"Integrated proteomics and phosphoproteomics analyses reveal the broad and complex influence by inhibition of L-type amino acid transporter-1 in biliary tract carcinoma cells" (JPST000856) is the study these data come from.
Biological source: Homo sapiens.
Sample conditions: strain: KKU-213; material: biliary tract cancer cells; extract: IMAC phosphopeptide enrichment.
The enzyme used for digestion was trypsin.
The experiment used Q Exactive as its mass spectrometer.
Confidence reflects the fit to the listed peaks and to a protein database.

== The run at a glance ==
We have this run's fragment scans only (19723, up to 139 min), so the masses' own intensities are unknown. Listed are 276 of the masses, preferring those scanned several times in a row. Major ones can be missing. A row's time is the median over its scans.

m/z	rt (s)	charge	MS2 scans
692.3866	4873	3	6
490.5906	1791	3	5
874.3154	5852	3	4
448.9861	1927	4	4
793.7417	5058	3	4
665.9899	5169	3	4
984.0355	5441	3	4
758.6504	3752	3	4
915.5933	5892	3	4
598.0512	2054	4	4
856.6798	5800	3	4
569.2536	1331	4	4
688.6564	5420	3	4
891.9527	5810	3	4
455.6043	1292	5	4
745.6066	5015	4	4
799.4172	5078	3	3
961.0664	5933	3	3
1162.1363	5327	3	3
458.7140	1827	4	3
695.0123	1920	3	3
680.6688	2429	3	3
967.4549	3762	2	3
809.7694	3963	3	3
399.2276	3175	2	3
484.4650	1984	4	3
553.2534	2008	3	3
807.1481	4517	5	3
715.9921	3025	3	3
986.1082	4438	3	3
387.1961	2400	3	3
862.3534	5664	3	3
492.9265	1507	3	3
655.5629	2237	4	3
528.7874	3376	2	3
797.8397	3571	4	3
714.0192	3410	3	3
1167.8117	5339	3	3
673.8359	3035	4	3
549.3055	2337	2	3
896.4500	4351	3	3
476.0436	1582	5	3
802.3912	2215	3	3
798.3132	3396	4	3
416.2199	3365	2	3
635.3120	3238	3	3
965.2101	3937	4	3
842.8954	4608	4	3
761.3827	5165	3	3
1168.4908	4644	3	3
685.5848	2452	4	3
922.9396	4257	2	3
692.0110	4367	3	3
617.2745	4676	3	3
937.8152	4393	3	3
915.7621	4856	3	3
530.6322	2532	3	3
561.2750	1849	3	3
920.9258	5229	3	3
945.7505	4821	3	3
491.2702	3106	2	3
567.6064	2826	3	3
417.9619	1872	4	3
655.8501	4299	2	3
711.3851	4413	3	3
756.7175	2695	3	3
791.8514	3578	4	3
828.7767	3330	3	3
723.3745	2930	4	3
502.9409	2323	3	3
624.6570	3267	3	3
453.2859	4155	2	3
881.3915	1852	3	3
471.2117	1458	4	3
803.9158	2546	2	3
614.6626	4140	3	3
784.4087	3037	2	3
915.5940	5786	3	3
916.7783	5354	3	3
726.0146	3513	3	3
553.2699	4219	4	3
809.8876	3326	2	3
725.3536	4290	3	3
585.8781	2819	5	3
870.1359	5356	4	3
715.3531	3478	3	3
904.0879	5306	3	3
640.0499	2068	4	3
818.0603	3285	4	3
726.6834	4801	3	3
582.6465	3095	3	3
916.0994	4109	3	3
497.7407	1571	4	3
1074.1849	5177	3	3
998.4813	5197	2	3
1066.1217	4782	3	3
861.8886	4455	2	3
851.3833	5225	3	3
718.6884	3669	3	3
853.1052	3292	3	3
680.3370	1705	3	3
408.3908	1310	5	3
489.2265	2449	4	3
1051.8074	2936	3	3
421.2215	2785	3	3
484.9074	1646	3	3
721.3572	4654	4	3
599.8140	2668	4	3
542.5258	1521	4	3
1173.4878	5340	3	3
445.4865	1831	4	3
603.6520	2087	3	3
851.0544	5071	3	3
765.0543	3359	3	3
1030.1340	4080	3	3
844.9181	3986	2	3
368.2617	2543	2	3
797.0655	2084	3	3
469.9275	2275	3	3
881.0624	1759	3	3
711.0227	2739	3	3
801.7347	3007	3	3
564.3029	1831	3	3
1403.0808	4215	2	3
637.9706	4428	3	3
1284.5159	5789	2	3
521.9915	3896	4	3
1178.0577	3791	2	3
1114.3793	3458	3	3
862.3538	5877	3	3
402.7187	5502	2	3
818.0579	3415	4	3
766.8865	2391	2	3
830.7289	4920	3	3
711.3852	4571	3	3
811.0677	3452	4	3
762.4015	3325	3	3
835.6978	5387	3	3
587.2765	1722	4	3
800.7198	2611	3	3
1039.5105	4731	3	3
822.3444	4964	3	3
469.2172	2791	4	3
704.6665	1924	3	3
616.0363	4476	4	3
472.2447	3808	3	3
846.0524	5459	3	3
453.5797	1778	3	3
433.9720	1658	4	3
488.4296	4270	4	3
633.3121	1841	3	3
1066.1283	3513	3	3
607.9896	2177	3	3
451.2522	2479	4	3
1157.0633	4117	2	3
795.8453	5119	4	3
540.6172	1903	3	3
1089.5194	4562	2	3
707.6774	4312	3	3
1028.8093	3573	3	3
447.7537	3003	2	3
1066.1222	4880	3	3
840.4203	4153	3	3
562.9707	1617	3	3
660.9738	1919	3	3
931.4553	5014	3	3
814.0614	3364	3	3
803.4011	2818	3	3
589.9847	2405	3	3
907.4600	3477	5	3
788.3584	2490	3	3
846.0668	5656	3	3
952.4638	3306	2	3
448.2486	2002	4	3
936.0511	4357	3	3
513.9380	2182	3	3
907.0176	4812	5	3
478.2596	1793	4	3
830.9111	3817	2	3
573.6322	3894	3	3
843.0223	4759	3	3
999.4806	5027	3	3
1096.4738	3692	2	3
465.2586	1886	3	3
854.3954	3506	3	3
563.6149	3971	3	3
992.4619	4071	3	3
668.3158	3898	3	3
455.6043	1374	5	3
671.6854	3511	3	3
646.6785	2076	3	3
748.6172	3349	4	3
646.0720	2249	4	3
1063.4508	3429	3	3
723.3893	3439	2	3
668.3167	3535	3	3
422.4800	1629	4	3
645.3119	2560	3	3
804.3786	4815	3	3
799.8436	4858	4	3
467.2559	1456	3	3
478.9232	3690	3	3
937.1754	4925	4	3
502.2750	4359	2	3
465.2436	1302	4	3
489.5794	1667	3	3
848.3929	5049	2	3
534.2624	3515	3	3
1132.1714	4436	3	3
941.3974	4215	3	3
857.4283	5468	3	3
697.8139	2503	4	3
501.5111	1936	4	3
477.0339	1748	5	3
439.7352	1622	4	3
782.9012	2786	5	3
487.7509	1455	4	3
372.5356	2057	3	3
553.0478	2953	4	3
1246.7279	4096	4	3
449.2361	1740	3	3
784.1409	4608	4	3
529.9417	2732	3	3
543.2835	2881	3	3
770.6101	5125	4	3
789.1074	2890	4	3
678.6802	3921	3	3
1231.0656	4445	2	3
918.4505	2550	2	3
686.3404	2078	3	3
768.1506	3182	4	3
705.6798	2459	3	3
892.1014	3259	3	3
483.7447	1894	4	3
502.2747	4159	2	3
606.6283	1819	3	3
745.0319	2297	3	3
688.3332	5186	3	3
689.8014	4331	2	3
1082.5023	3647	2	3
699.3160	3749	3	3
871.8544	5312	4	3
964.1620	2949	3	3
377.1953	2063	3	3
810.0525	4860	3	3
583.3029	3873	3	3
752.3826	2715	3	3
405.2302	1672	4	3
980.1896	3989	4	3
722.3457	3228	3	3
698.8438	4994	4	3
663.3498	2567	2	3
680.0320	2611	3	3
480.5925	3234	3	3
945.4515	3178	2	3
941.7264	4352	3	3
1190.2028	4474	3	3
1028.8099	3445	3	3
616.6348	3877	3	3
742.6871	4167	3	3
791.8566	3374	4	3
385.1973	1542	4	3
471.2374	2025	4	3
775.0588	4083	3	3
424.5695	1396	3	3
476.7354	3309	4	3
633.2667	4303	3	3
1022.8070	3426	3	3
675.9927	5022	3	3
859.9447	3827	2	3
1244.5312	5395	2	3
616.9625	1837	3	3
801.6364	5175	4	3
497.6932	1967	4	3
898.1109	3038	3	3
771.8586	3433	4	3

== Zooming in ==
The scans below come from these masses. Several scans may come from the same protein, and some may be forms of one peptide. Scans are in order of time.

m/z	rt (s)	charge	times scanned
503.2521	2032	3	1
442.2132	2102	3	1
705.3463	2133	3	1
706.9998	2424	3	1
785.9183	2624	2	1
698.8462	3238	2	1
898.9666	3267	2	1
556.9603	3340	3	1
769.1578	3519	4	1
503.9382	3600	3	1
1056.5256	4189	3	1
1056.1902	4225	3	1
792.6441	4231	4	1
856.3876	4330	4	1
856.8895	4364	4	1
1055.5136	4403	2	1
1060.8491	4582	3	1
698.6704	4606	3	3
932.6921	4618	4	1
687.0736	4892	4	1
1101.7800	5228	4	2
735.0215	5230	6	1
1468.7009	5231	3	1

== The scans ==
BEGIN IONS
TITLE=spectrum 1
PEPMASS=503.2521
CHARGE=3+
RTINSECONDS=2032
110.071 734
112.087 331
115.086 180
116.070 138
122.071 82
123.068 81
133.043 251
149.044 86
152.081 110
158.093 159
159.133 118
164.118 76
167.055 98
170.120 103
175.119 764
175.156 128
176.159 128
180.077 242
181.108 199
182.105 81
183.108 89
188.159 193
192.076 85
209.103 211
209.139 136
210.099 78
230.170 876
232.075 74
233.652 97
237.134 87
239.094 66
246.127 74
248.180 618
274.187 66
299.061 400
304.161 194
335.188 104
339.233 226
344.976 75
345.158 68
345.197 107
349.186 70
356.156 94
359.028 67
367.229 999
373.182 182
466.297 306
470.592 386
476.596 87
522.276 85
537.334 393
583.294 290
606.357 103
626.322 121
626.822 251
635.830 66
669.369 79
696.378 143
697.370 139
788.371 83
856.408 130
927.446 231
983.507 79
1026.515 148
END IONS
Peptide: [+229.1629]-HVAC[+57.0215]LARS[+79.9663]ER - 0.99
Source protein: Protein scribble homolog (SCRIB, Q14160)
Fragment annotation: y1 at 175.119; y2 at 304.161; b1 at 367.229; b2 at 466.297; b2 2+ at 233.652; b3 at 537.334; b4 at 697.370; b4 2+ at 349.186; y1-NH3 at 158.093; y3-H3PO4 at 373.182; y9-H3PO4 2+ at 522.276; a1 at 339.233; a4 at 669.369; parent-H3PO4 3+ at 470.592; int. AC[+57.0215]L at 345.158; Imm-H at 110.071; Imm-R-NH3 at 112.087; Imm-C(cam) at 133.043; intact tag at 230.170

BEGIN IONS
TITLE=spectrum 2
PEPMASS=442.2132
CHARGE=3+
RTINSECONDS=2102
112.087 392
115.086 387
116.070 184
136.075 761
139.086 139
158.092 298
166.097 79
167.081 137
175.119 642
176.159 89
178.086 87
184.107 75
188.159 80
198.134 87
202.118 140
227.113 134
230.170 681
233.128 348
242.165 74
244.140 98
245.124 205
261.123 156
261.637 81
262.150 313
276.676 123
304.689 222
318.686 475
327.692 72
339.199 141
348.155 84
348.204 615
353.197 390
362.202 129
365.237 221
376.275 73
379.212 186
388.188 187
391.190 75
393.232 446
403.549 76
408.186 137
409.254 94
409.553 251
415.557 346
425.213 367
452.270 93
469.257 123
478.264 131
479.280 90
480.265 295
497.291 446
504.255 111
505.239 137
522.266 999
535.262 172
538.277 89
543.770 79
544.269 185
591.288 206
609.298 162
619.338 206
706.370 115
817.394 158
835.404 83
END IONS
Peptide: [+229.1629]-YSRS[+79.9663]PYSR - 0.99
Source protein: Serine/arginine-rich splicing factor 8 (SRSF8, Q9BRL6)
Fragment annotation: y1 at 175.119; y2 at 262.150; y3 at 425.213; y4 at 522.266; y4 2+ at 261.637; b1 at 393.232; b2 at 480.265; b3 2+ at 318.686; y1-NH3 at 158.092; y2-H2O at 244.140; y2-NH3 at 245.124; y3-NH3 at 408.186; y4-H2O at 504.255; y4-NH3 at 505.239; y5-H3PO4 at 591.288; b3-NH3 at 619.338; b4-H3PO4 2+ at 353.197; a1 at 365.237; a2 at 452.270; parent-H3PO4 3+ at 409.553; int. PY-CO at 233.128; int. PY at 261.123; int. PYS at 348.155; Imm-R-NH3 at 112.087; Imm-Y at 136.075; intact tag at 230.170

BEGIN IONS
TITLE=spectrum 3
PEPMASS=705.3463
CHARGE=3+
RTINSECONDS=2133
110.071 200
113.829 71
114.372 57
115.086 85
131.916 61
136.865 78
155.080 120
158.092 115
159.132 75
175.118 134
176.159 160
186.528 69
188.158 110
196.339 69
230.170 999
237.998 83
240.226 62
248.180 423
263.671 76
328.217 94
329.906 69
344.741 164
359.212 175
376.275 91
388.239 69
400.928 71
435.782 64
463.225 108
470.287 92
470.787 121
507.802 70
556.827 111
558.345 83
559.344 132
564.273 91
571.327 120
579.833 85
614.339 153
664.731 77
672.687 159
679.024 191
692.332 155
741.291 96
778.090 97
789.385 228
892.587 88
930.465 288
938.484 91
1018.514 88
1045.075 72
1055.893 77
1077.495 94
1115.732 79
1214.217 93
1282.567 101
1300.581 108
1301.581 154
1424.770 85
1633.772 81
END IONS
Peptide: [+229.1629]-EK[+229.1629]PGSGGSS[+79.9663]PGATSGSGR - 0.70; alternatively [+229.1629]-EK[+229.1629]PGS[+79.9663]GGSSPGATSGSGR - 0.25
Source protein: Serine/threonine-protein kinase 17A (STK17A, Q9UEE5)
Fragment annotation under the best match: y1 at 175.118; y5 at 463.225; y6 at 564.273; y8 at 692.332; y9 at 789.385; b1 at 359.212; b6 2+ at 507.802; b8 2+ at 579.833; y1-NH3 at 158.092; y16-H3PO4 at 1300.581; b5-H2O 2+ at 470.287; b9-H3PO4 2+ at 614.339; parent-H3PO4 3+ at 672.687; intact tag at 230.170; y16-H3PO4 iso1 at 1301.581

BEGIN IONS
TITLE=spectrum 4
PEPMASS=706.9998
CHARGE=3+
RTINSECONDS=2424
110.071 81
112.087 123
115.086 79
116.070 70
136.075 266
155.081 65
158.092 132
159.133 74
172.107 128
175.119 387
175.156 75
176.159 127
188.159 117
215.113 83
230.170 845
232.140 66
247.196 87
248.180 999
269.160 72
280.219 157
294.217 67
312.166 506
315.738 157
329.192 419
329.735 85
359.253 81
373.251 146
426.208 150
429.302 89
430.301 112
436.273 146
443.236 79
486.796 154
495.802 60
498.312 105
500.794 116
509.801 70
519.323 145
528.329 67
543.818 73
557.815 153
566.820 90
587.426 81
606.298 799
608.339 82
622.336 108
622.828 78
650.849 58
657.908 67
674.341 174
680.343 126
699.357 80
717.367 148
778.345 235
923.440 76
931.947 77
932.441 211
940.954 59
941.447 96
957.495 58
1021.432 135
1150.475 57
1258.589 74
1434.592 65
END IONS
Peptide: [+229.1629]-K[+229.1629]ASGS[+79.9663]ENEGDYNPGR - 0.95
Source protein: DNA topoisomerase 2-beta (TOP2B, Q02880)
Fragment annotation: y1 at 175.119; y2 at 232.140; y3 at 329.192; y4 at 443.236; y5 at 606.298; y7 at 778.345; y9 at 1021.432; y10 at 1150.475; b1 at 587.426; b1 2+ at 294.217; b2 2+ at 329.735; b3 2+ at 373.251; y1-NH3 at 158.092; y2-NH3 at 215.113; y3-NH3 at 312.166; y4-NH3 at 426.208; y14-H3PO4 at 1434.592; b5-H3PO4 2+ at 436.273; b6-H3PO4 2+ at 500.794; b7-H3PO4 2+ at 557.815; b8-H3PO4 2+ at 622.336; b9-H3PO4 2+ at 650.849; parent-H3PO4 3+ at 674.341; int. PG at 155.081; Imm-R-NH3 at 112.087; Imm-Y at 136.075; intact tag at 230.170

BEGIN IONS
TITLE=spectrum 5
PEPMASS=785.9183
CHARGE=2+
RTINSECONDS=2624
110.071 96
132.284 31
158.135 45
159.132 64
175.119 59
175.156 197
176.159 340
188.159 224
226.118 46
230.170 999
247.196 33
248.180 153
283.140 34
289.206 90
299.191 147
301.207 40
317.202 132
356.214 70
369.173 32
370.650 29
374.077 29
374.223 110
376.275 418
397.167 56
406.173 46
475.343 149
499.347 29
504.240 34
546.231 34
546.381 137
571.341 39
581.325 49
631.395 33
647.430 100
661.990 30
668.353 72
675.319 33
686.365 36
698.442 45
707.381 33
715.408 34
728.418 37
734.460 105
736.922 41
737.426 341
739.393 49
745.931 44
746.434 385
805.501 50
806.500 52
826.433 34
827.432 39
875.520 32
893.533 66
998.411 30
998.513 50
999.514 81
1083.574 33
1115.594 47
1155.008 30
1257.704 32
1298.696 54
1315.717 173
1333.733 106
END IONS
Peptide: [+229.1629]-SGPQS[+79.9663]ASTAVK[+229.1629] - 0.60; alternatively [+229.1629]-S[+79.9663]GPQSASTAVK[+229.1629] - 0.35
Source protein: Death-inducer obliterator 1 (DIDO1, Q9BTC0)
Fragment annotation under the best match: y1 at 376.275; y2 at 475.343; y3 at 546.381; y4 at 647.430; y5 at 734.460; y6 at 805.501; b1 at 317.202; b2 at 374.223; b2-H2O at 356.214; b4-H2O at 581.325; b5-H3PO4 at 668.353; b6-H3PO4 at 739.393; b9-H3PO4 at 998.513; a1 at 289.206; parent-H3PO4 2+ at 736.922; int. GPQ at 283.140; intact tag at 230.170; y6 iso1 at 806.500

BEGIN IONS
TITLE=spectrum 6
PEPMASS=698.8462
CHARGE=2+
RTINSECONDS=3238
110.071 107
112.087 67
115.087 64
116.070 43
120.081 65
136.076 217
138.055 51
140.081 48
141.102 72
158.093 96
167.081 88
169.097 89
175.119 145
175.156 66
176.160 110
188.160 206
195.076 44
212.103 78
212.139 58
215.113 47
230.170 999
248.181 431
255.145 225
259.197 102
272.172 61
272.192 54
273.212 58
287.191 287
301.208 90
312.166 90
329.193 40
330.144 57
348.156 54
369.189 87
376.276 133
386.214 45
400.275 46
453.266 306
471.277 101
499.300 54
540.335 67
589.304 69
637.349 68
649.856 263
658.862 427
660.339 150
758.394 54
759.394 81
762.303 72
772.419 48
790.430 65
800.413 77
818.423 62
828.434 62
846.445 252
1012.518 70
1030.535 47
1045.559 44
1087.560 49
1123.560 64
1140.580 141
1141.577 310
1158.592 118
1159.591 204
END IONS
Peptide: [+229.1629]-GPS[+79.9663]PSYLGGPR - 0.95; alternatively [+229.1629]-GPSPS[+79.9663]YLGGPR - 0.05
Source protein: Death-inducer obliterator 1 (DIDO1, Q9BTC0)
Fragment annotation under the best match: y1 at 175.119; y2 at 272.172; y3 at 329.193; y4 at 386.214; y5 at 499.300; y8 at 846.445; b1 at 287.191; y1-NH3 at 158.093; y2-NH3 at 255.145; y3-NH3 at 312.166; y4-NH3 at 369.189; y8-H2O at 828.434; y10-H3PO4 at 1012.518; b3-H3PO4 at 453.266; b5-H3PO4 at 637.349; b6-H3PO4 at 800.413; a1 at 259.197; parent-H3PO4 2+ at 649.856; int. GGP at 212.103; int. PSY-H2O at 330.144; int. PSY at 348.156; Imm-R-NH3 at 112.087; Imm-Y at 136.076; intact tag at 230.170

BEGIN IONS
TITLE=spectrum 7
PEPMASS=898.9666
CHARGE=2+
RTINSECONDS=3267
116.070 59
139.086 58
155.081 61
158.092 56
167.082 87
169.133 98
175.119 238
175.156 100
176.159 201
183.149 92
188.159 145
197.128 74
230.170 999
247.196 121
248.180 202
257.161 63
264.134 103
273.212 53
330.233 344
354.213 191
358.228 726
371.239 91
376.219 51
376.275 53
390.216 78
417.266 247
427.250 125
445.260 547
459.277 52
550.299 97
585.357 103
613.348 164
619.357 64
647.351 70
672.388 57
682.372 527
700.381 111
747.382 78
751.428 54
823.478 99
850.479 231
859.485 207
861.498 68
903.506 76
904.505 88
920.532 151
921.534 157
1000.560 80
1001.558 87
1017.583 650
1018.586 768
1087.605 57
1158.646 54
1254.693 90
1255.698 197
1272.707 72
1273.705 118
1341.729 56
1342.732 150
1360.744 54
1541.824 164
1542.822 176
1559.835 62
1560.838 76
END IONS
Peptide: [+229.1629]-QSPAS[+79.9663]PPPLGGGAPVR - 0.98
Source protein: Protein scribble homolog (SCRIB, Q14160)
Fragment annotation: y1 at 175.119; y3 at 371.239; y9 at 823.478; y10 at 920.532; y11 at 1017.583; b1 at 358.228; b2 at 445.260; b4 at 613.348; y1-NH3 at 158.092; y2-NH3 at 257.161; y3-NH3 at 354.213; y10-NH3 at 903.506; y11-NH3 at 1000.560; y14-H3PO4 at 1254.693; y15-H3PO4 at 1341.729; b2-H2O at 427.250; b5-H3PO4 at 682.372; a1 at 330.233; a2 at 417.266; a4 at 585.357; int. PV-CO at 169.133; int. PV at 197.128; intact tag at 230.170; y10 iso1 at 921.534; y11-NH3 iso1 at 1001.558; y11 iso1 at 1018.586

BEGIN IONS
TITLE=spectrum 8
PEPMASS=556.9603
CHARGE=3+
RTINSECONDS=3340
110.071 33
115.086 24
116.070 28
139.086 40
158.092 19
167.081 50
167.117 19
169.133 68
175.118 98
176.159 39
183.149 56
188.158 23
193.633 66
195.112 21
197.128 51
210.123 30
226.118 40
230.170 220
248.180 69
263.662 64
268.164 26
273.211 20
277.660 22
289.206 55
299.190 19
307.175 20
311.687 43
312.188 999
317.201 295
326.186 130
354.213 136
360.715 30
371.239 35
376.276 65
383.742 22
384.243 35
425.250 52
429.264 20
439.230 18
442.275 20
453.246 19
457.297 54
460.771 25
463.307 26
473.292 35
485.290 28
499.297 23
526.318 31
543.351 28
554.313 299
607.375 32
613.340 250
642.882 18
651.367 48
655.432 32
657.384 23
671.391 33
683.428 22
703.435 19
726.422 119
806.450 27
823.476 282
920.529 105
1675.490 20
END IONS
Compared with scan 7, this peptide measures about 128.06 Da lighter. Recurring here: that scan's y1, y3, y9 and y10. Shifted by that mass: scan 7's b2 to 317.201 (b1 here), b4 to 485.290 (b3 here).
Peptide: [+229.1629]-SPAS[+79.9663]PPPLGGGAPVR - 0.99
Source protein: Protein scribble homolog (SCRIB, Q14160)
Fragment annotation: y1 at 175.118; y3 at 371.239; y4 at 442.275; y5 at 499.297; y7 at 613.340; y7 2+ at 307.175; y8 at 726.422; y9 at 823.476; y10 at 920.529; y10 2+ at 460.771; b1 at 317.201; b3 at 485.290; y1-NH3 at 158.092; y3-NH3 at 354.213; y4-NH3 at 425.250; y9-NH3 at 806.450; b4-H3PO4 at 554.313; b5-H3PO4 at 651.367; a1 at 289.206; a3 at 457.297; int. PP-CO at 167.117; int. PV-CO at 169.133; int. PP at 195.112; int. PV at 197.128; int. GAP at 226.118; int. PLG at 268.164; int. PLGGGA at 453.246; intact tag at 230.170

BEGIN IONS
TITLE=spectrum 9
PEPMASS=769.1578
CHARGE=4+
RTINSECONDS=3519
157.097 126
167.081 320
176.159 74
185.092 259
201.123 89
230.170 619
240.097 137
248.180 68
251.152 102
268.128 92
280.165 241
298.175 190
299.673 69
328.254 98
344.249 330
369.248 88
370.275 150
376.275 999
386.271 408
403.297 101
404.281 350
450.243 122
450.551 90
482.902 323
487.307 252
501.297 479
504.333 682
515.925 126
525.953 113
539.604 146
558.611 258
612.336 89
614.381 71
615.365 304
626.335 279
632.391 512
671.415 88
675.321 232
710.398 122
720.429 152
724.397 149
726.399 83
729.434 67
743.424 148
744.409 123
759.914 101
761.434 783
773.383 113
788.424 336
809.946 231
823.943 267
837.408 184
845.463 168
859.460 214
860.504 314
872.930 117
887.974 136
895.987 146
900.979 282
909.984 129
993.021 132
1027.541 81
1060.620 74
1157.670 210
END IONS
Peptide: [+229.1629]-RN[+0.9840]SVERPAEPVAGAAT[+79.9663]PSLVEQQK[+229.1629] - 0.90
Source protein: Death-inducer obliterator 1 (DIDO1, Q9BTC0)
Fragment annotation: y1 at 376.275; y2 at 504.333; y3 at 632.391; y4 at 761.434; y5 at 860.504; y7 at 1060.620; y8 at 1157.670; b1 at 386.271; b2 at 501.297; b2 2+ at 251.152; y3-H2O at 614.381; y3-NH3 at 615.365; y4-H2O at 743.424; y4-NH3 at 744.409; b9-H2O 2+ at 626.335; b11-H2O 2+ at 724.397; b12-H2O 2+ at 759.914; b13-H2O 2+ at 788.424; b14-H2O 2+ at 823.943; b15-H2O 2+ at 859.460; b16-H3PO4 2+ at 909.984; int. PS-CO at 157.097; int. PS-H2O at 167.081; int. PS at 185.092; int. SL at 201.123; int. PSL-H2O at 280.165; int. PSL at 298.175; intact tag at 230.170

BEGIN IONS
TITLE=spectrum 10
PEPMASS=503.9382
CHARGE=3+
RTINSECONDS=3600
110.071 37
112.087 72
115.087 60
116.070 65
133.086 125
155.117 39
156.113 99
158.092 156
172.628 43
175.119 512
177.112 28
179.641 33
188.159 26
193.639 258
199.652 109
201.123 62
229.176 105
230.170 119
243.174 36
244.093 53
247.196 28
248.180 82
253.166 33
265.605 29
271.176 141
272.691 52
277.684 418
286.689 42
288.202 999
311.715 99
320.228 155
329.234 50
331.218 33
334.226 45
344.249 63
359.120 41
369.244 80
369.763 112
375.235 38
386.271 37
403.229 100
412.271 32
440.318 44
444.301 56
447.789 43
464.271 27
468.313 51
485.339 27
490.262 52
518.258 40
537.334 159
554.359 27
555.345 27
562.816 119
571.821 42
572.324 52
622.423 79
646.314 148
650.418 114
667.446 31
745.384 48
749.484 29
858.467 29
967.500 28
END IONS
Peptide: [+229.1629]-RVS[+79.9663]LVGADDLR - 0.99
Source protein: Protein scribble homolog (SCRIB, Q14160)
Fragment annotation: y1 at 175.119; y2 at 288.202; y3 at 403.229; y4 at 518.258; y6 at 646.314; y7 at 745.384; y8 at 858.467; b1 at 386.271; b1 2+ at 193.639; b2 at 485.339; b2 2+ at 243.174; y1-NH3 at 158.092; y2-NH3 at 271.176; b2-NH3 at 468.313; b3-H3PO4 at 554.359; b3-H3PO4 2+ at 277.684; b4-H3PO4 at 667.446; b4-H3PO4 2+ at 334.226; b6-H3PO4 2+ at 412.271; b7-H3PO4 2+ at 447.789; b9-H3PO4 2+ at 562.816; int. GAD at 244.093; int. GADD at 359.120; Imm-R-NH3 at 112.087; intact tag at 230.170

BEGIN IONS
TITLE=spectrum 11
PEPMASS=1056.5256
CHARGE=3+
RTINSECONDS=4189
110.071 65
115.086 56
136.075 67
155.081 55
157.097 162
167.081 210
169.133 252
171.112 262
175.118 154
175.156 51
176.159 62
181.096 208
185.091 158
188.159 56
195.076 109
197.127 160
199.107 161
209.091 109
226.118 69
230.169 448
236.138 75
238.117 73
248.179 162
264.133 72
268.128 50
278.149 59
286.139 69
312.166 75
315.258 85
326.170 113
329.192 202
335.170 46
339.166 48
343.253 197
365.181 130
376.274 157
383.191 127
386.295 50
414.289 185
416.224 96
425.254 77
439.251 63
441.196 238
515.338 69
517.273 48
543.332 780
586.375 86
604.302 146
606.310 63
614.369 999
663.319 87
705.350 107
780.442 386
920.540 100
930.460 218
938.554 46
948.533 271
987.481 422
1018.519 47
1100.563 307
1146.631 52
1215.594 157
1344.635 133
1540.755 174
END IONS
Peptide: [+229.1629]-LAEAPS[+79.9663]PAPTPSPTPVEDLGPQTSTSPGR isolated at M+1 - 0.99
Source protein: Protein scribble homolog (SCRIB, Q14160)
Fragment annotation: y1 at 175.118; y3 at 329.192; y4 at 416.224; y5 at 517.273; y6 at 604.302; y7 at 705.350; y9 at 930.460; y10 at 987.481; y11 at 1100.563; y12 at 1215.594; y13 at 1344.635; y15 at 1540.755; b1 at 343.253; b2 at 414.289; b3 at 543.332; b4 at 614.369; y3-NH3 at 312.166; b6-H3PO4 at 780.442; b8-H3PO4 at 948.533; b10-H3PO4 at 1146.631; a1 at 315.258; a2 at 386.295; a3 at 515.338; a4 at 586.375; int. GP at 155.081; int. PS-CO at 157.097; int. PS-H2O at 167.081; int. PV-CO at 169.133; int. LG at 171.112; int. PT-H2O at 181.096; int. PS at 185.091; int. PV at 197.127; int. PT at 199.107; int. PQ at 226.118; int. TPS-H2O at 268.128; int. TPS at 286.139; int. PVE at 326.170; int. PTPS at 383.191; int. PVED at 441.196; intact tag at 230.169

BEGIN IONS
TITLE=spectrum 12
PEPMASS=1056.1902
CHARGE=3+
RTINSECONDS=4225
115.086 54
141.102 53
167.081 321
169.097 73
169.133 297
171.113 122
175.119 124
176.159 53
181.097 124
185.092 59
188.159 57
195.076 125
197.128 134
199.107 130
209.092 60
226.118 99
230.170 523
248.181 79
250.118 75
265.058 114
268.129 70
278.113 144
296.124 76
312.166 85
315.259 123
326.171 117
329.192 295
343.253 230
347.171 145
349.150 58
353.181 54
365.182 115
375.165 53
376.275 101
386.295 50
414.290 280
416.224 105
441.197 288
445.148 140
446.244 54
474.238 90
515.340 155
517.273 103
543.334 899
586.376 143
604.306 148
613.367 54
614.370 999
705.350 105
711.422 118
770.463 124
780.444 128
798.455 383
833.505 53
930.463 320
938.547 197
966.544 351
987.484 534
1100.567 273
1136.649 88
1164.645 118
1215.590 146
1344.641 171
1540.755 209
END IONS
Peptide: [+229.1629]-LAEAPSPAPTPS[+79.9663]PTPVEDLGPQTSTSPGR - 0.50; alternatively [+229.1629]-LAEAPSPAPTPSPT[+79.9663]PVEDLGPQTSTSPGR - 0.45
Source protein: Protein scribble homolog (SCRIB, Q14160)
Fragment annotation under the best match: y1 at 175.119; y3 at 329.192; y4 at 416.224; y5 at 517.273; y6 at 604.306; y7 at 705.350; y7 2+ at 353.181; y9 at 930.463; y10 at 987.484; y11 at 1100.567; y12 at 1215.590; y13 at 1344.641; y15 at 1540.755; b1 at 343.253; b2 at 414.290; b3 at 543.334; b4 at 614.370; b5 at 711.422; b6 at 798.455; b8 at 966.544; b10 at 1164.645; y3-NH3 at 312.166; b6-H2O at 780.444; a1 at 315.259; a2 at 386.295; a3 at 515.340; a4 at 586.376; a6 at 770.463; a8 at 938.547; a10 at 1136.649; int. AP-CO at 141.102; int. PS-H2O at 167.081; int. AP at 169.097; int. PV-CO at 169.133; int. LG at 171.113; int. PT-H2O at 181.097; int. PS at 185.092; int. PV at 197.128; int. PT at 199.107; int. PQ at 226.118; int. PS[+79.9663] at 265.058; int. PVE at 326.171; int. PVED at 441.197; intact tag at 230.170

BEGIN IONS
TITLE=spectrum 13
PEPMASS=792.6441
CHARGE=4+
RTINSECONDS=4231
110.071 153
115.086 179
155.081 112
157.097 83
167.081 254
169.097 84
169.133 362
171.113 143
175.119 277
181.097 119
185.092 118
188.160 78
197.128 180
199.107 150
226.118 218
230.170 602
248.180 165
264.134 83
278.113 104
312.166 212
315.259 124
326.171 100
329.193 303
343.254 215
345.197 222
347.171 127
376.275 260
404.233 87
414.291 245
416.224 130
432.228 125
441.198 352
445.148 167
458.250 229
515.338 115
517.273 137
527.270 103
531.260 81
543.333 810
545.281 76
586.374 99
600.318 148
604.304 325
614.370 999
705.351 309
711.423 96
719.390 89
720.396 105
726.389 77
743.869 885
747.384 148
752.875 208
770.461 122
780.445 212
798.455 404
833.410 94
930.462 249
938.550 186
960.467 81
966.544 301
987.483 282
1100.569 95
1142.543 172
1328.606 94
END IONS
Peptide: [+229.1629]-LAEAPSPAPT[+79.9663]PSPTPVEDLGPQTSTSPGR isolated at M+1 - 0.40; alternatively [+229.1629]-LAEAPSPAPTPS[+79.9663]PTPVEDLGPQTSTSPGR isolated at M+1 - 0.35; alternatively [+229.1629]-LAEAPSPAPTPSPT[+79.9663]PVEDLGPQTSTSPGR isolated at M+1 - 0.25
Source protein: Protein scribble homolog (SCRIB, Q14160)
Fragment annotation under the best match: y1 at 175.119; y3 at 329.193; y4 at 416.224; y5 at 517.273; y6 at 604.304; y7 at 705.351; y8 at 833.410; y9 at 930.462; y10 at 987.483; y11 at 1100.569; b1 at 343.254; b2 at 414.291; b3 at 543.333; b4 at 614.370; b5 at 711.423; b6 at 798.455; b8 at 966.544; y3-NH3 at 312.166; b6-H2O at 780.445; a1 at 315.259; a3 at 515.338; a4 at 586.374; a6 at 770.461; a8 at 938.550; int. GP at 155.081; int. PS-CO at 157.097; int. PS-H2O at 167.081; int. AP at 169.097; int. PV-CO at 169.133; int. LG at 171.113; int. PT-H2O at 181.097; int. PS at 185.092; int. PV at 197.128; int. PT at 199.107; int. PQ at 226.118; int. PVE at 326.171; int. PVED at 441.198; intact tag at 230.170

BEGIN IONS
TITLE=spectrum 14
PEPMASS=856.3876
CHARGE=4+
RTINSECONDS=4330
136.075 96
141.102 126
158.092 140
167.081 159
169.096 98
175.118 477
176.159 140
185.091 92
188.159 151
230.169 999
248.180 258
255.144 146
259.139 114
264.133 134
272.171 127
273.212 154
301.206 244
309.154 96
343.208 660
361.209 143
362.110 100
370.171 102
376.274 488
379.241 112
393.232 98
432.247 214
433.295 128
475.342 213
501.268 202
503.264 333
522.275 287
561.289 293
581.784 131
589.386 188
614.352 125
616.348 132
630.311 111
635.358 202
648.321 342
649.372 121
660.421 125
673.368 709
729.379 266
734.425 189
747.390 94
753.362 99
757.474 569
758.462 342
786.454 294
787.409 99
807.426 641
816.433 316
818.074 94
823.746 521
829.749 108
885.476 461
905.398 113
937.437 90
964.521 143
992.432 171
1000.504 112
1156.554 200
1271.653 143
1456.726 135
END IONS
Peptide: [+229.1629]-MAESPC[+57.0215]SPSGQQPPS[+79.9663]PPS[+79.9663]PDELPANVK[+229.1629] - 0.40; alternatively [+229.1629]-MAESPC[+57.0215]SPS[+79.9663]GQQPPS[+79.9663]PPSPDELPANVK[+229.1629] - 0.20; alternatively [+229.1629]-MAESPC[+57.0215]SPS[+79.9663]GQQPPSPPS[+79.9663]PDELPANVK[+229.1629] - 0.15; alternatively [+229.1629]-MAESPC[+57.0215]S[+79.9663]PSGQQPPS[+79.9663]PPSPDELPANVK[+229.1629] - 0.05
Source protein: Protein scribble homolog (SCRIB, Q14160)
Fragment annotation under the best match: y1 at 376.274; y2 at 475.342; y3 at 589.386; y4 at 660.421; y5 at 757.474; y5 2+ at 379.241; b1 at 361.209; b2 at 432.247; b3 at 561.289; b4 at 648.321; b6 at 905.398; b7 at 992.432; b4-H2O at 630.311; int. PPS[+79.9663] at 362.110; int. PSGQ at 370.171; intact tag at 230.169

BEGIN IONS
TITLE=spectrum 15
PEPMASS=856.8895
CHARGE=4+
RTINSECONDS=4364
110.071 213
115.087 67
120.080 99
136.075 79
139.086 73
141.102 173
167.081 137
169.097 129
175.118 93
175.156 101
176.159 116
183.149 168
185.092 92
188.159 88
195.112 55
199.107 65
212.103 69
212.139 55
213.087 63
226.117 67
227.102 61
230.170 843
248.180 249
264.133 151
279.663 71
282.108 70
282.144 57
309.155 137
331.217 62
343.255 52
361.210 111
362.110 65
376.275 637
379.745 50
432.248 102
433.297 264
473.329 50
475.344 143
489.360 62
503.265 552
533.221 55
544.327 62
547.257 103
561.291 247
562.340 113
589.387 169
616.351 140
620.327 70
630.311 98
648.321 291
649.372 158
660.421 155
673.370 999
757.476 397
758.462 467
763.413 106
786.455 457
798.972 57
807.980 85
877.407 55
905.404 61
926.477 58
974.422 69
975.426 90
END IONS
Peptide: [+229.1629]-MAESPC[+57.0215]S[+79.9663]PSGQQPPS[+79.9663]PPSPDELPANVK[+229.1629] isolated at M+2 - 0.55; alternatively [+229.1629]-MAESPC[+57.0215]S[+79.9663]PS[+79.9663]GQQPPSPPSPDELPANVK[+229.1629] isolated at M+2 - 0.20; alternatively [+229.1629]-MAESPC[+57.0215]S[+79.9663]PSGQQPPSPPS[+79.9663]PDELPANVK[+229.1629] isolated at M+2 - 0.05; alternatively [+229.1629]-MAESPC[+57.0215]SPS[+79.9663]GQQPPS[+79.9663]PPSPDELPANVK[+229.1629] isolated at M+2 - 0.05
Source protein: Protein scribble homolog (SCRIB, Q14160)
Fragment annotation under the best match: y1 at 376.275; y2 at 475.344; y3 at 589.387; y4 at 660.421; y5 at 757.476; b1 at 361.210; b2 at 432.248; b3 at 561.291; b4 at 648.321; b6 at 905.404; b4-H2O at 630.311; b7-H3PO4 at 974.422; a4 at 620.327; a6 at 877.407; int. PPS-H2O at 264.133; int. PPS at 282.144; int. PPS[+79.9663] at 362.110; intact tag at 230.170; b7-H3PO4 iso1 at 975.426

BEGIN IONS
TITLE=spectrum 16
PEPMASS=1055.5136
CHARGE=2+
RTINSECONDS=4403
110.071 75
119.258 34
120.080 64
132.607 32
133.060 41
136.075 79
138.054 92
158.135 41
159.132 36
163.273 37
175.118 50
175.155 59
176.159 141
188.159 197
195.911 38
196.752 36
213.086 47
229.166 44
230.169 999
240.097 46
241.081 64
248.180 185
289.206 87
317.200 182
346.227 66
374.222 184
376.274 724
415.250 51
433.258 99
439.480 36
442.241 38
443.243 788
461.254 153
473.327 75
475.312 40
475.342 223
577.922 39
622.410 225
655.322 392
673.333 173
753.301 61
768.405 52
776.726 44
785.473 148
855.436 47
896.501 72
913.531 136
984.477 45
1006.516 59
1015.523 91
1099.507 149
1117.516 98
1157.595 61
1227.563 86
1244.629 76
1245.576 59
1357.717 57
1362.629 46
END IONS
Peptide: [+229.1629]-SGS[+79.9663]PDLSEDQYFVK[+229.1629] - 0.99
Source protein: GRB2-associated and regulator of MAPK protein 1 (GAREM1, Q9H706)
Fragment annotation: y1 at 376.274; y2 at 475.342; y3 at 622.410; y4 at 785.473; y5 at 913.531; y7 at 1157.595; y8 at 1244.629; y9 at 1357.717; b1 at 317.200; b2 at 374.222; b5 at 753.301; y5-NH3 at 896.501; b3-H3PO4 at 443.243; b5-H3PO4 at 655.322; b6-H3PO4 at 768.405; b7-H3PO4 at 855.436; b8-H3PO4 at 984.477; b9-H3PO4 at 1099.507; b10-H3PO4 at 1227.563; a1 at 289.206; a2 at 346.227; parent-H3PO4 2+ at 1006.516; int. PD at 213.086; Imm-F at 120.080; Imm-Y at 136.075; intact tag at 230.169

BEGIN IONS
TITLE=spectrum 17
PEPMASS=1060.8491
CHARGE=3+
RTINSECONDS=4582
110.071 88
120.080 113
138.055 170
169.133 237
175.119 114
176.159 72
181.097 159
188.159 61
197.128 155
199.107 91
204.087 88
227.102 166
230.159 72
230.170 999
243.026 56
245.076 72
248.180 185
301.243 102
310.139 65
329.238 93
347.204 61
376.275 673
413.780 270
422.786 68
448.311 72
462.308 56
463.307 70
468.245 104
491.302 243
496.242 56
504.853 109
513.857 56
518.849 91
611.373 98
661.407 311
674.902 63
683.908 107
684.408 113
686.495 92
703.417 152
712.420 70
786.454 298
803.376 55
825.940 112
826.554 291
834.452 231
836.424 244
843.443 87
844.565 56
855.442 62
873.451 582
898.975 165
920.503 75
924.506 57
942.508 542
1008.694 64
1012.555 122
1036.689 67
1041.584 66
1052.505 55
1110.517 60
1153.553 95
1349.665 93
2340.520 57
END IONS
Peptide: [+229.1629]-VK[+229.1629]AS[+79.9663]PITNDGEDEFVPS[+79.9663]DGLDK[+229.1629] - 0.99
Source protein: DNA topoisomerase 2-beta (TOP2B, Q02880)
Fragment annotation: y1 at 376.275; y2 at 491.302; y4 at 661.407; b1 at 329.238; b2 at 686.495; y7-H3PO4 at 942.508; y8-H3PO4 at 1041.584; b4-H3PO4 at 826.554; b4-H3PO4 2+ at 413.780; b5-H3PO4 2+ at 462.308; b6-H3PO4 at 1036.689; b6-H3PO4 2+ at 518.849; b9-H3PO4 2+ at 683.908; b10-H3PO4 2+ at 712.420; b12-H3PO4 2+ at 834.452; b13-H3PO4 2+ at 898.975; a1 at 301.243; Imm-F at 120.080; intact tag at 230.170; b9-H3PO4 2+ iso1 at 684.408

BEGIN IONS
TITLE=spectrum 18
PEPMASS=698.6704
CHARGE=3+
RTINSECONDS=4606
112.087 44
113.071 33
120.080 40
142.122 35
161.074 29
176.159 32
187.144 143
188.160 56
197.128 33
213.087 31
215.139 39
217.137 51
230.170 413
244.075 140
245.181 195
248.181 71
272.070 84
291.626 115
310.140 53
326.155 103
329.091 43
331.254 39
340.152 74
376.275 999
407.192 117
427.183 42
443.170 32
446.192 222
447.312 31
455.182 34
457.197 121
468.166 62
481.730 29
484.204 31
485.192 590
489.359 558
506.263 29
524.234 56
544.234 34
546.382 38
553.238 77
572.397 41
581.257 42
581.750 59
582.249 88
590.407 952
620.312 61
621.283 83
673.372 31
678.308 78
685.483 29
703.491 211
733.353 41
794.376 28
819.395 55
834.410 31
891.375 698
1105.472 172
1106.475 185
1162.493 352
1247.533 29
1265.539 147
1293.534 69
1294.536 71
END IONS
Peptide: [+42.0106]-S[+79.9663]C[+57.0215]GRPPPDVDGMITLK[+229.1629] - 0.99
Source protein: Serine/arginine-rich splicing factor 8 (SRSF8, Q9BRL6)
Fragment annotation: y1 at 376.275; y2 at 489.359; y2 2+ at 245.181; y3 at 590.407; y4 at 703.491; y3-H2O at 572.397; y4-H2O at 685.483; b2-H3PO4 at 272.070; b3-H3PO4 at 329.091; b4-H3PO4 at 485.192; b5-H3PO4 at 582.249; b5-H3PO4 2+ at 291.626; b6-H3PO4 2+ at 340.152; b8-H3PO4 at 891.375; b8-H3PO4 2+ at 446.192; b10-H3PO4 at 1105.472; b10-H3PO4 2+ at 553.238; b11-H3PO4 at 1162.493; b11-H3PO4 2+ at 581.750; b12-H3PO4 at 1293.534; int. IT-CO at 187.144; int. IT-H2O at 197.128; int. PD at 213.087; int. IT at 215.139; int. PPD at 310.140; int. PPPD at 407.192; int. PDVD at 427.183; int. PDVDG at 484.204; int. PPPDV at 506.263; int. PPDVD at 524.234; int. PPDVDG at 581.257; int. PPPDVD at 621.283; Imm-R-NH3 at 112.087; intact tag at 230.170; b10-H3PO4 iso1 at 1106.475; b12-H3PO4 iso1 at 1294.536

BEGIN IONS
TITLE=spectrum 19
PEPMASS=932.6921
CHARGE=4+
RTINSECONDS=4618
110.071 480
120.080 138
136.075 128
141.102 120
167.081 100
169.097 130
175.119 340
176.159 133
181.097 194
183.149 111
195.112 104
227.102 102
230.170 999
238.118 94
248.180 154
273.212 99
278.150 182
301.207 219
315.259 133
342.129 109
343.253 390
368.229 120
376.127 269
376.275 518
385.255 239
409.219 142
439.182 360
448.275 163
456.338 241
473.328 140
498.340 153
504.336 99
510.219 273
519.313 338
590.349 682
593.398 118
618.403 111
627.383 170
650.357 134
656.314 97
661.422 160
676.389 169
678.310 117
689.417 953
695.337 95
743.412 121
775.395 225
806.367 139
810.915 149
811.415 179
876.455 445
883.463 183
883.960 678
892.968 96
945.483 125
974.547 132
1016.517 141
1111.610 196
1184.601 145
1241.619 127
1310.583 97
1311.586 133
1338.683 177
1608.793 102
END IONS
Peptide: [+229.1629]-AFAAVPTSHPPEDAPAQPPT[+79.9663]PGPAAS[+79.9663]PEQLSFR - 0.99
Source protein: Protein scribble homolog (SCRIB, Q14160)
Fragment annotation: y1 at 175.119; y3 at 409.219; y5 at 650.357; y7 at 876.455; b1 at 301.207; b2 at 448.275; b3 at 519.313; b4 at 590.349; b5 at 689.417; b8 at 974.547; b9 at 1111.610; b13 2+ at 775.395; b14 2+ at 810.915; y8-H3PO4 at 945.483; y9-H3PO4 at 1016.517; y11-H3PO4 at 1184.601; y12-H3PO4 at 1241.619; y13-H3PO4 at 1338.683; a1 at 273.212; a5 at 661.422; int. PED at 342.129; int. PPT[+79.9663] at 376.127; int. PPED at 439.182; int. PPEDA at 510.219; Imm-H at 110.071; Imm-F at 120.080; intact tag at 230.170; b14 2+ iso1 at 811.415

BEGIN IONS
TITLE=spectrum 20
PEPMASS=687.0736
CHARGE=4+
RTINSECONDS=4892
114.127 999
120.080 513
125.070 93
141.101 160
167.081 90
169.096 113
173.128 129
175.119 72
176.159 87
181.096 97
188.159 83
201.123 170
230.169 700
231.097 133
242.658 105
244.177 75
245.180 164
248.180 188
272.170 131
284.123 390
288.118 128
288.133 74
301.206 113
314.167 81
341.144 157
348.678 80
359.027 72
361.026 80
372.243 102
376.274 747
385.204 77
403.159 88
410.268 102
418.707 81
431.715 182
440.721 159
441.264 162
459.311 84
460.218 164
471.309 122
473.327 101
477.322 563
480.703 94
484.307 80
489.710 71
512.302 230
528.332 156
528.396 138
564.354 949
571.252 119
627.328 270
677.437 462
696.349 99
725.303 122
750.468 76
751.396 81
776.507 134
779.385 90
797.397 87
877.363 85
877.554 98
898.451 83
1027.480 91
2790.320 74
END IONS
Peptide: [+229.1629]-AAS[+79.9663]ADS[+79.9663]TTEGTPADGFTVLSTK[+229.1629] - 0.30; alternatively [+229.1629]-AAS[+79.9663]ADSTTEGT[+79.9663]PADGFTVLSTK[+229.1629] - 0.30; alternatively [+229.1629]-AAS[+79.9663]ADST[+79.9663]TEGTPADGFTVLSTK[+229.1629] - 0.20; alternatively [+229.1629]-AAS[+79.9663]ADSTT[+79.9663]EGTPADGFTVLSTK[+229.1629] - 0.15
Source protein: Core histone macro-H2A.1 (MACROH2A1, O75367)
Fragment annotation under the best match: y1 at 376.274; y2 at 477.322; y3 at 564.354; y4 at 677.437; y5 at 776.507; y6 at 877.554; b1 at 301.206; b2 at 372.243; b5 at 725.303; y2-H2O at 459.311; b3-H3PO4 at 441.264; b4-H3PO4 at 512.302; b5-H3PO4 at 627.328; int. PAD at 284.123; int. TEG at 288.118; int. PADG at 341.144; Imm-F at 120.080; intact tag at 230.169

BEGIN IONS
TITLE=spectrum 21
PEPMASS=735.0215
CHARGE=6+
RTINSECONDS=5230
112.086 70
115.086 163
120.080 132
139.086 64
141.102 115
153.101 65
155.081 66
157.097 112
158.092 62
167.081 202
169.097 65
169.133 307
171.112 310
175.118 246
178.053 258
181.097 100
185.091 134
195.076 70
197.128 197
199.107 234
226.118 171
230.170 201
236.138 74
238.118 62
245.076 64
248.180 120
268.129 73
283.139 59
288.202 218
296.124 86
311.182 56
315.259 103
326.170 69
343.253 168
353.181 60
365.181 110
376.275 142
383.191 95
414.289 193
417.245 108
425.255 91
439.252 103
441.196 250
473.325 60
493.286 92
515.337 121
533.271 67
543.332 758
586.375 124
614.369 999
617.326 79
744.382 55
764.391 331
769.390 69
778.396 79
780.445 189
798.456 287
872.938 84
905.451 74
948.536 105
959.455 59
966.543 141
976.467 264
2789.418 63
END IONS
Peptide: [+229.1629]-LAEAPSPAPT[+79.9663]PSPTPVEDLGPQTSTSPGRLS[+79.9663]PDFAEELR isolated at M+1 - 0.20; alternatively [+229.1629]-LAEAPSPAPTPS[+79.9663]PTPVEDLGPQTSTSPGRLS[+79.9663]PDFAEELR isolated at M+1 - 0.15; alternatively [+229.1629]-LAEAPSPAPTPSPT[+79.9663]PVEDLGPQTSTSPGRLS[+79.9663]PDFAEELR isolated at M+1 - 0.10; alternatively [+229.1629]-LAEAPSPAPT[+79.9663]PSPTPVEDLGPQTSTS[+79.9663]PGRLSPDFAEELR isolated at M+1 - 0.10
Source protein: a variant or close relative of Protein scribble homolog (SCRIB, Q14160), if the peptide is right
Fragment annotation under the best match: y1 at 175.118; y2 at 288.202; y3 at 417.245; y5 at 617.326; y6 at 764.391; y8 at 976.467; b1 at 343.253; b2 at 414.289; b3 at 543.332; b4 at 614.369; b6 at 798.456; b8 at 966.543; y1-NH3 at 158.092; y14-H3PO4 2+ at 778.396; b6-H2O at 780.445; b8-H2O at 948.536; a1 at 315.259; a3 at 515.337; a4 at 586.375; int. AP-CO at 141.102; int. GP at 155.081; int. PS-CO at 157.097; int. PS-H2O at 167.081; int. AP at 169.097; int. PV-CO at 169.133; int. LG at 171.112; int. PT-H2O at 181.097; int. PS at 185.091; int. PV at 197.128; int. PT at 199.107; int. PQ at 226.118; int. ED at 245.076; int. GPQ at 283.139; int. PGR at 311.182; int. PVE at 326.170; int. APSP at 353.181; int. PSPT at 383.191; int. PVED at 441.196; Imm-R-NH3 at 112.086; Imm-F at 120.080; intact tag at 230.170

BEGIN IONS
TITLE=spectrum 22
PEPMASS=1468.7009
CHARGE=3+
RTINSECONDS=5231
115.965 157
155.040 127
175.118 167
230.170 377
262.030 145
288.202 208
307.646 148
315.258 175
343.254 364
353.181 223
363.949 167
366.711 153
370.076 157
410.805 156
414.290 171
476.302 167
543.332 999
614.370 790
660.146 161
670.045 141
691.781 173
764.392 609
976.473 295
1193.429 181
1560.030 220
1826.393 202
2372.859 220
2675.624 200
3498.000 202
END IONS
Peptide: not identified

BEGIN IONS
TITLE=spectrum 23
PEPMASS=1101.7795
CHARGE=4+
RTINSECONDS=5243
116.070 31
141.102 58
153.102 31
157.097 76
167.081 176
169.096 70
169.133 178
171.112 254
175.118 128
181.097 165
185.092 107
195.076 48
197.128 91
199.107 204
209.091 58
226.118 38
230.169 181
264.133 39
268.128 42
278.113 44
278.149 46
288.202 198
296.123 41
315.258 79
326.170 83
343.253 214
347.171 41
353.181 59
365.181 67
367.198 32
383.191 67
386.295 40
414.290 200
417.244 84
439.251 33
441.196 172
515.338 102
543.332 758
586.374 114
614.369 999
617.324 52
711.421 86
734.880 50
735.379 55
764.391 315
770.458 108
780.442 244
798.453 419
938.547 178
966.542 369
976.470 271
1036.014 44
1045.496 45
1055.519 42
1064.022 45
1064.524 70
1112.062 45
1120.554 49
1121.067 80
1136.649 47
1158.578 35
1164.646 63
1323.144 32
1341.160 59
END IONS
Peptide: [+229.1629]-LAEAPSPAPTPS[+79.9663]PTPVEDLGPQTSTSPGRLS[+79.9663]PDFAEELR - 0.55; alternatively [+229.1629]-LAEAPSPAPTPSPT[+79.9663]PVEDLGPQTSTSPGRLS[+79.9663]PDFAEELR - 0.30; alternatively [+229.1629]-LAEAPSPAPT[+79.9663]PSPTPVEDLGPQTSTSPGRLS[+79.9663]PDFAEELR - 0.05
Source protein: a variant or close relative of Protein scribble homolog (SCRIB, Q14160)
Fragment annotation under the best match: y1 at 175.118; y2 at 288.202; y3 at 417.244; y5 at 617.324; y6 at 764.391; y8 at 976.470; b1 at 343.253; b2 at 414.290; b3 at 543.332; b4 at 614.369; b5 at 711.421; b6 at 798.453; b8 at 966.542; b10 at 1164.646; y9-H3PO4 at 1045.496; y10-H3PO4 at 1158.578; y13-H3PO4 2+ at 734.880; y20-H3PO4 2+ at 1064.022; b6-H2O at 780.442; a1 at 315.258; a2 at 386.295; a3 at 515.338; a4 at 586.374; a6 at 770.458; a8 at 938.547; a10 at 1136.649; int. AP-CO at 141.102; int. PS-CO at 157.097; int. PS-H2O at 167.081; int. AP at 169.096; int. PV-CO at 169.133; int. LG at 171.112; int. PT-H2O at 181.097; int. PS at 185.092; int. PV at 197.128; int. PT at 199.107; int. PQ at 226.118; int. PVE at 326.170; int. APSP at 353.181; int. PAPT at 367.198; int. DLGP at 383.191; int. PVED at 441.196; intact tag at 230.169; y13-H3PO4 2+ iso1 at 735.379; y20-H3PO4 2+ iso1 at 1064.524

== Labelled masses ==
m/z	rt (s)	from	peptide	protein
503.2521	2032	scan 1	[+229.1629]-HVAC[+57.0215]LARS[+79.9663]ER	SCRIB
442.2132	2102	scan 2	[+229.1629]-YSRS[+79.9663]PYSR	SRSF8
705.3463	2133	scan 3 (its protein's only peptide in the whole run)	[+229.1629]-EK[+229.1629]PGSGGSS[+79.9663]PGATSGSGR (site uncertain)	STK17A (rests on one peptide)
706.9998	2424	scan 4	[+229.1629]-K[+229.1629]ASGS[+79.9663]ENEGDYNPGR	TOP2B
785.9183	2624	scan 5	[+229.1629]-SGPQS[+79.9663]ASTAVK[+229.1629] (site uncertain)	DIDO1
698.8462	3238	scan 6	[+229.1629]-GPS[+79.9663]PSYLGGPR (site uncertain)	DIDO1
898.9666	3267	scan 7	[+229.1629]-QSPAS[+79.9663]PPPLGGGAPVR	SCRIB
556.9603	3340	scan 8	[+229.1629]-SPAS[+79.9663]PPPLGGGAPVR	SCRIB
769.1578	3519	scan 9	[+229.1629]-RN[+0.9840]SVERPAEPVAGAAT[+79.9663]PSLVEQQK[+229.1629]	DIDO1
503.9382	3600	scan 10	[+229.1629]-RVS[+79.9663]LVGADDLR	SCRIB
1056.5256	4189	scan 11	[+229.1629]-LAEAPS[+79.9663]PAPTPSPTPVEDLGPQTSTSPGR isolated at M+1	SCRIB
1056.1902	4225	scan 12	[+229.1629]-LAEAPSPAPTPS[+79.9663]PTPVEDLGPQTSTSPGR (site uncertain)	SCRIB
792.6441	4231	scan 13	[+229.1629]-LAEAPSPAPT[+79.9663]PSPTPVEDLGPQTSTSPGR isolated at M+1 (site uncertain)	SCRIB
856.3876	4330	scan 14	[+229.1629]-MAESPC[+57.0215]SPSGQQPPS[+79.9663]PPS[+79.9663]PDELPANVK[+229.1629] (site uncertain)	SCRIB
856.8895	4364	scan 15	[+229.1629]-MAESPC[+57.0215]S[+79.9663]PSGQQPPS[+79.9663]PPSPDELPANVK[+229.1629] isolated at M+2 (site uncertain)	SCRIB
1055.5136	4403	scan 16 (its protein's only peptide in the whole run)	[+229.1629]-SGS[+79.9663]PDLSEDQYFVK[+229.1629]	GAREM1 (rests on one peptide)
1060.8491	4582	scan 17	[+229.1629]-VK[+229.1629]AS[+79.9663]PITNDGEDEFVPS[+79.9663]DGLDK[+229.1629]	TOP2B
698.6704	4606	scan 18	[+42.0106]-S[+79.9663]C[+57.0215]GRPPPDVDGMITLK[+229.1629]	SRSF8
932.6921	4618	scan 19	[+229.1629]-AFAAVPTSHPPEDAPAQPPT[+79.9663]PGPAAS[+79.9663]PEQLSFR	SCRIB
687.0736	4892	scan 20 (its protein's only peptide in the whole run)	[+229.1629]-AAS[+79.9663]ADS[+79.9663]TTEGTPADGFTVLSTK[+229.1629] (site uncertain)	MACROH2A1 (rests on one peptide)
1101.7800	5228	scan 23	[+229.1629]-LAEAPSPAPTPS[+79.9663]PTPVEDLGPQTSTSPGRLS[+79.9663]PDFAEELR (site uncertain)	a variant or close relative of SCRIB
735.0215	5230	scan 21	[+229.1629]-LAEAPSPAPT[+79.9663]PSPTPVEDLGPQTSTSPGRLS[+79.9663]PDFAEELR isolated at M+1 (only a guess)	a variant or close relative of SCRIB, if the peptide is right
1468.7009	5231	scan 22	unlabelled	-

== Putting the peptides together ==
- Scans 1, 7, 8, 10, 11, 12, 13, 14, 15, 19 and 23: 8 peptides of Protein scribble homolog (SCRIB, Q14160) or of its close relatives. Scan 21 may belong here too.
- Scans 2 and 18: 2 peptides of Serine/arginine-rich splicing factor 8 (SRSF8, Q9BRL6). These scans cover residues 2-17 and 155-162 of its 282 residues.
- Scans 4 and 17: 2 peptides of DNA topoisomerase 2-beta (TOP2B, Q02880). These scans cover residues 1397-1418 and 1548-1562 of its 1626 residues.
- Scans 5, 6 and 9: 3 peptides of Death-inducer obliterator 1 (DIDO1, Q9BTC0). These scans cover residues 123-133, 1454-1477 and 1825-1835 of its 2240 residues.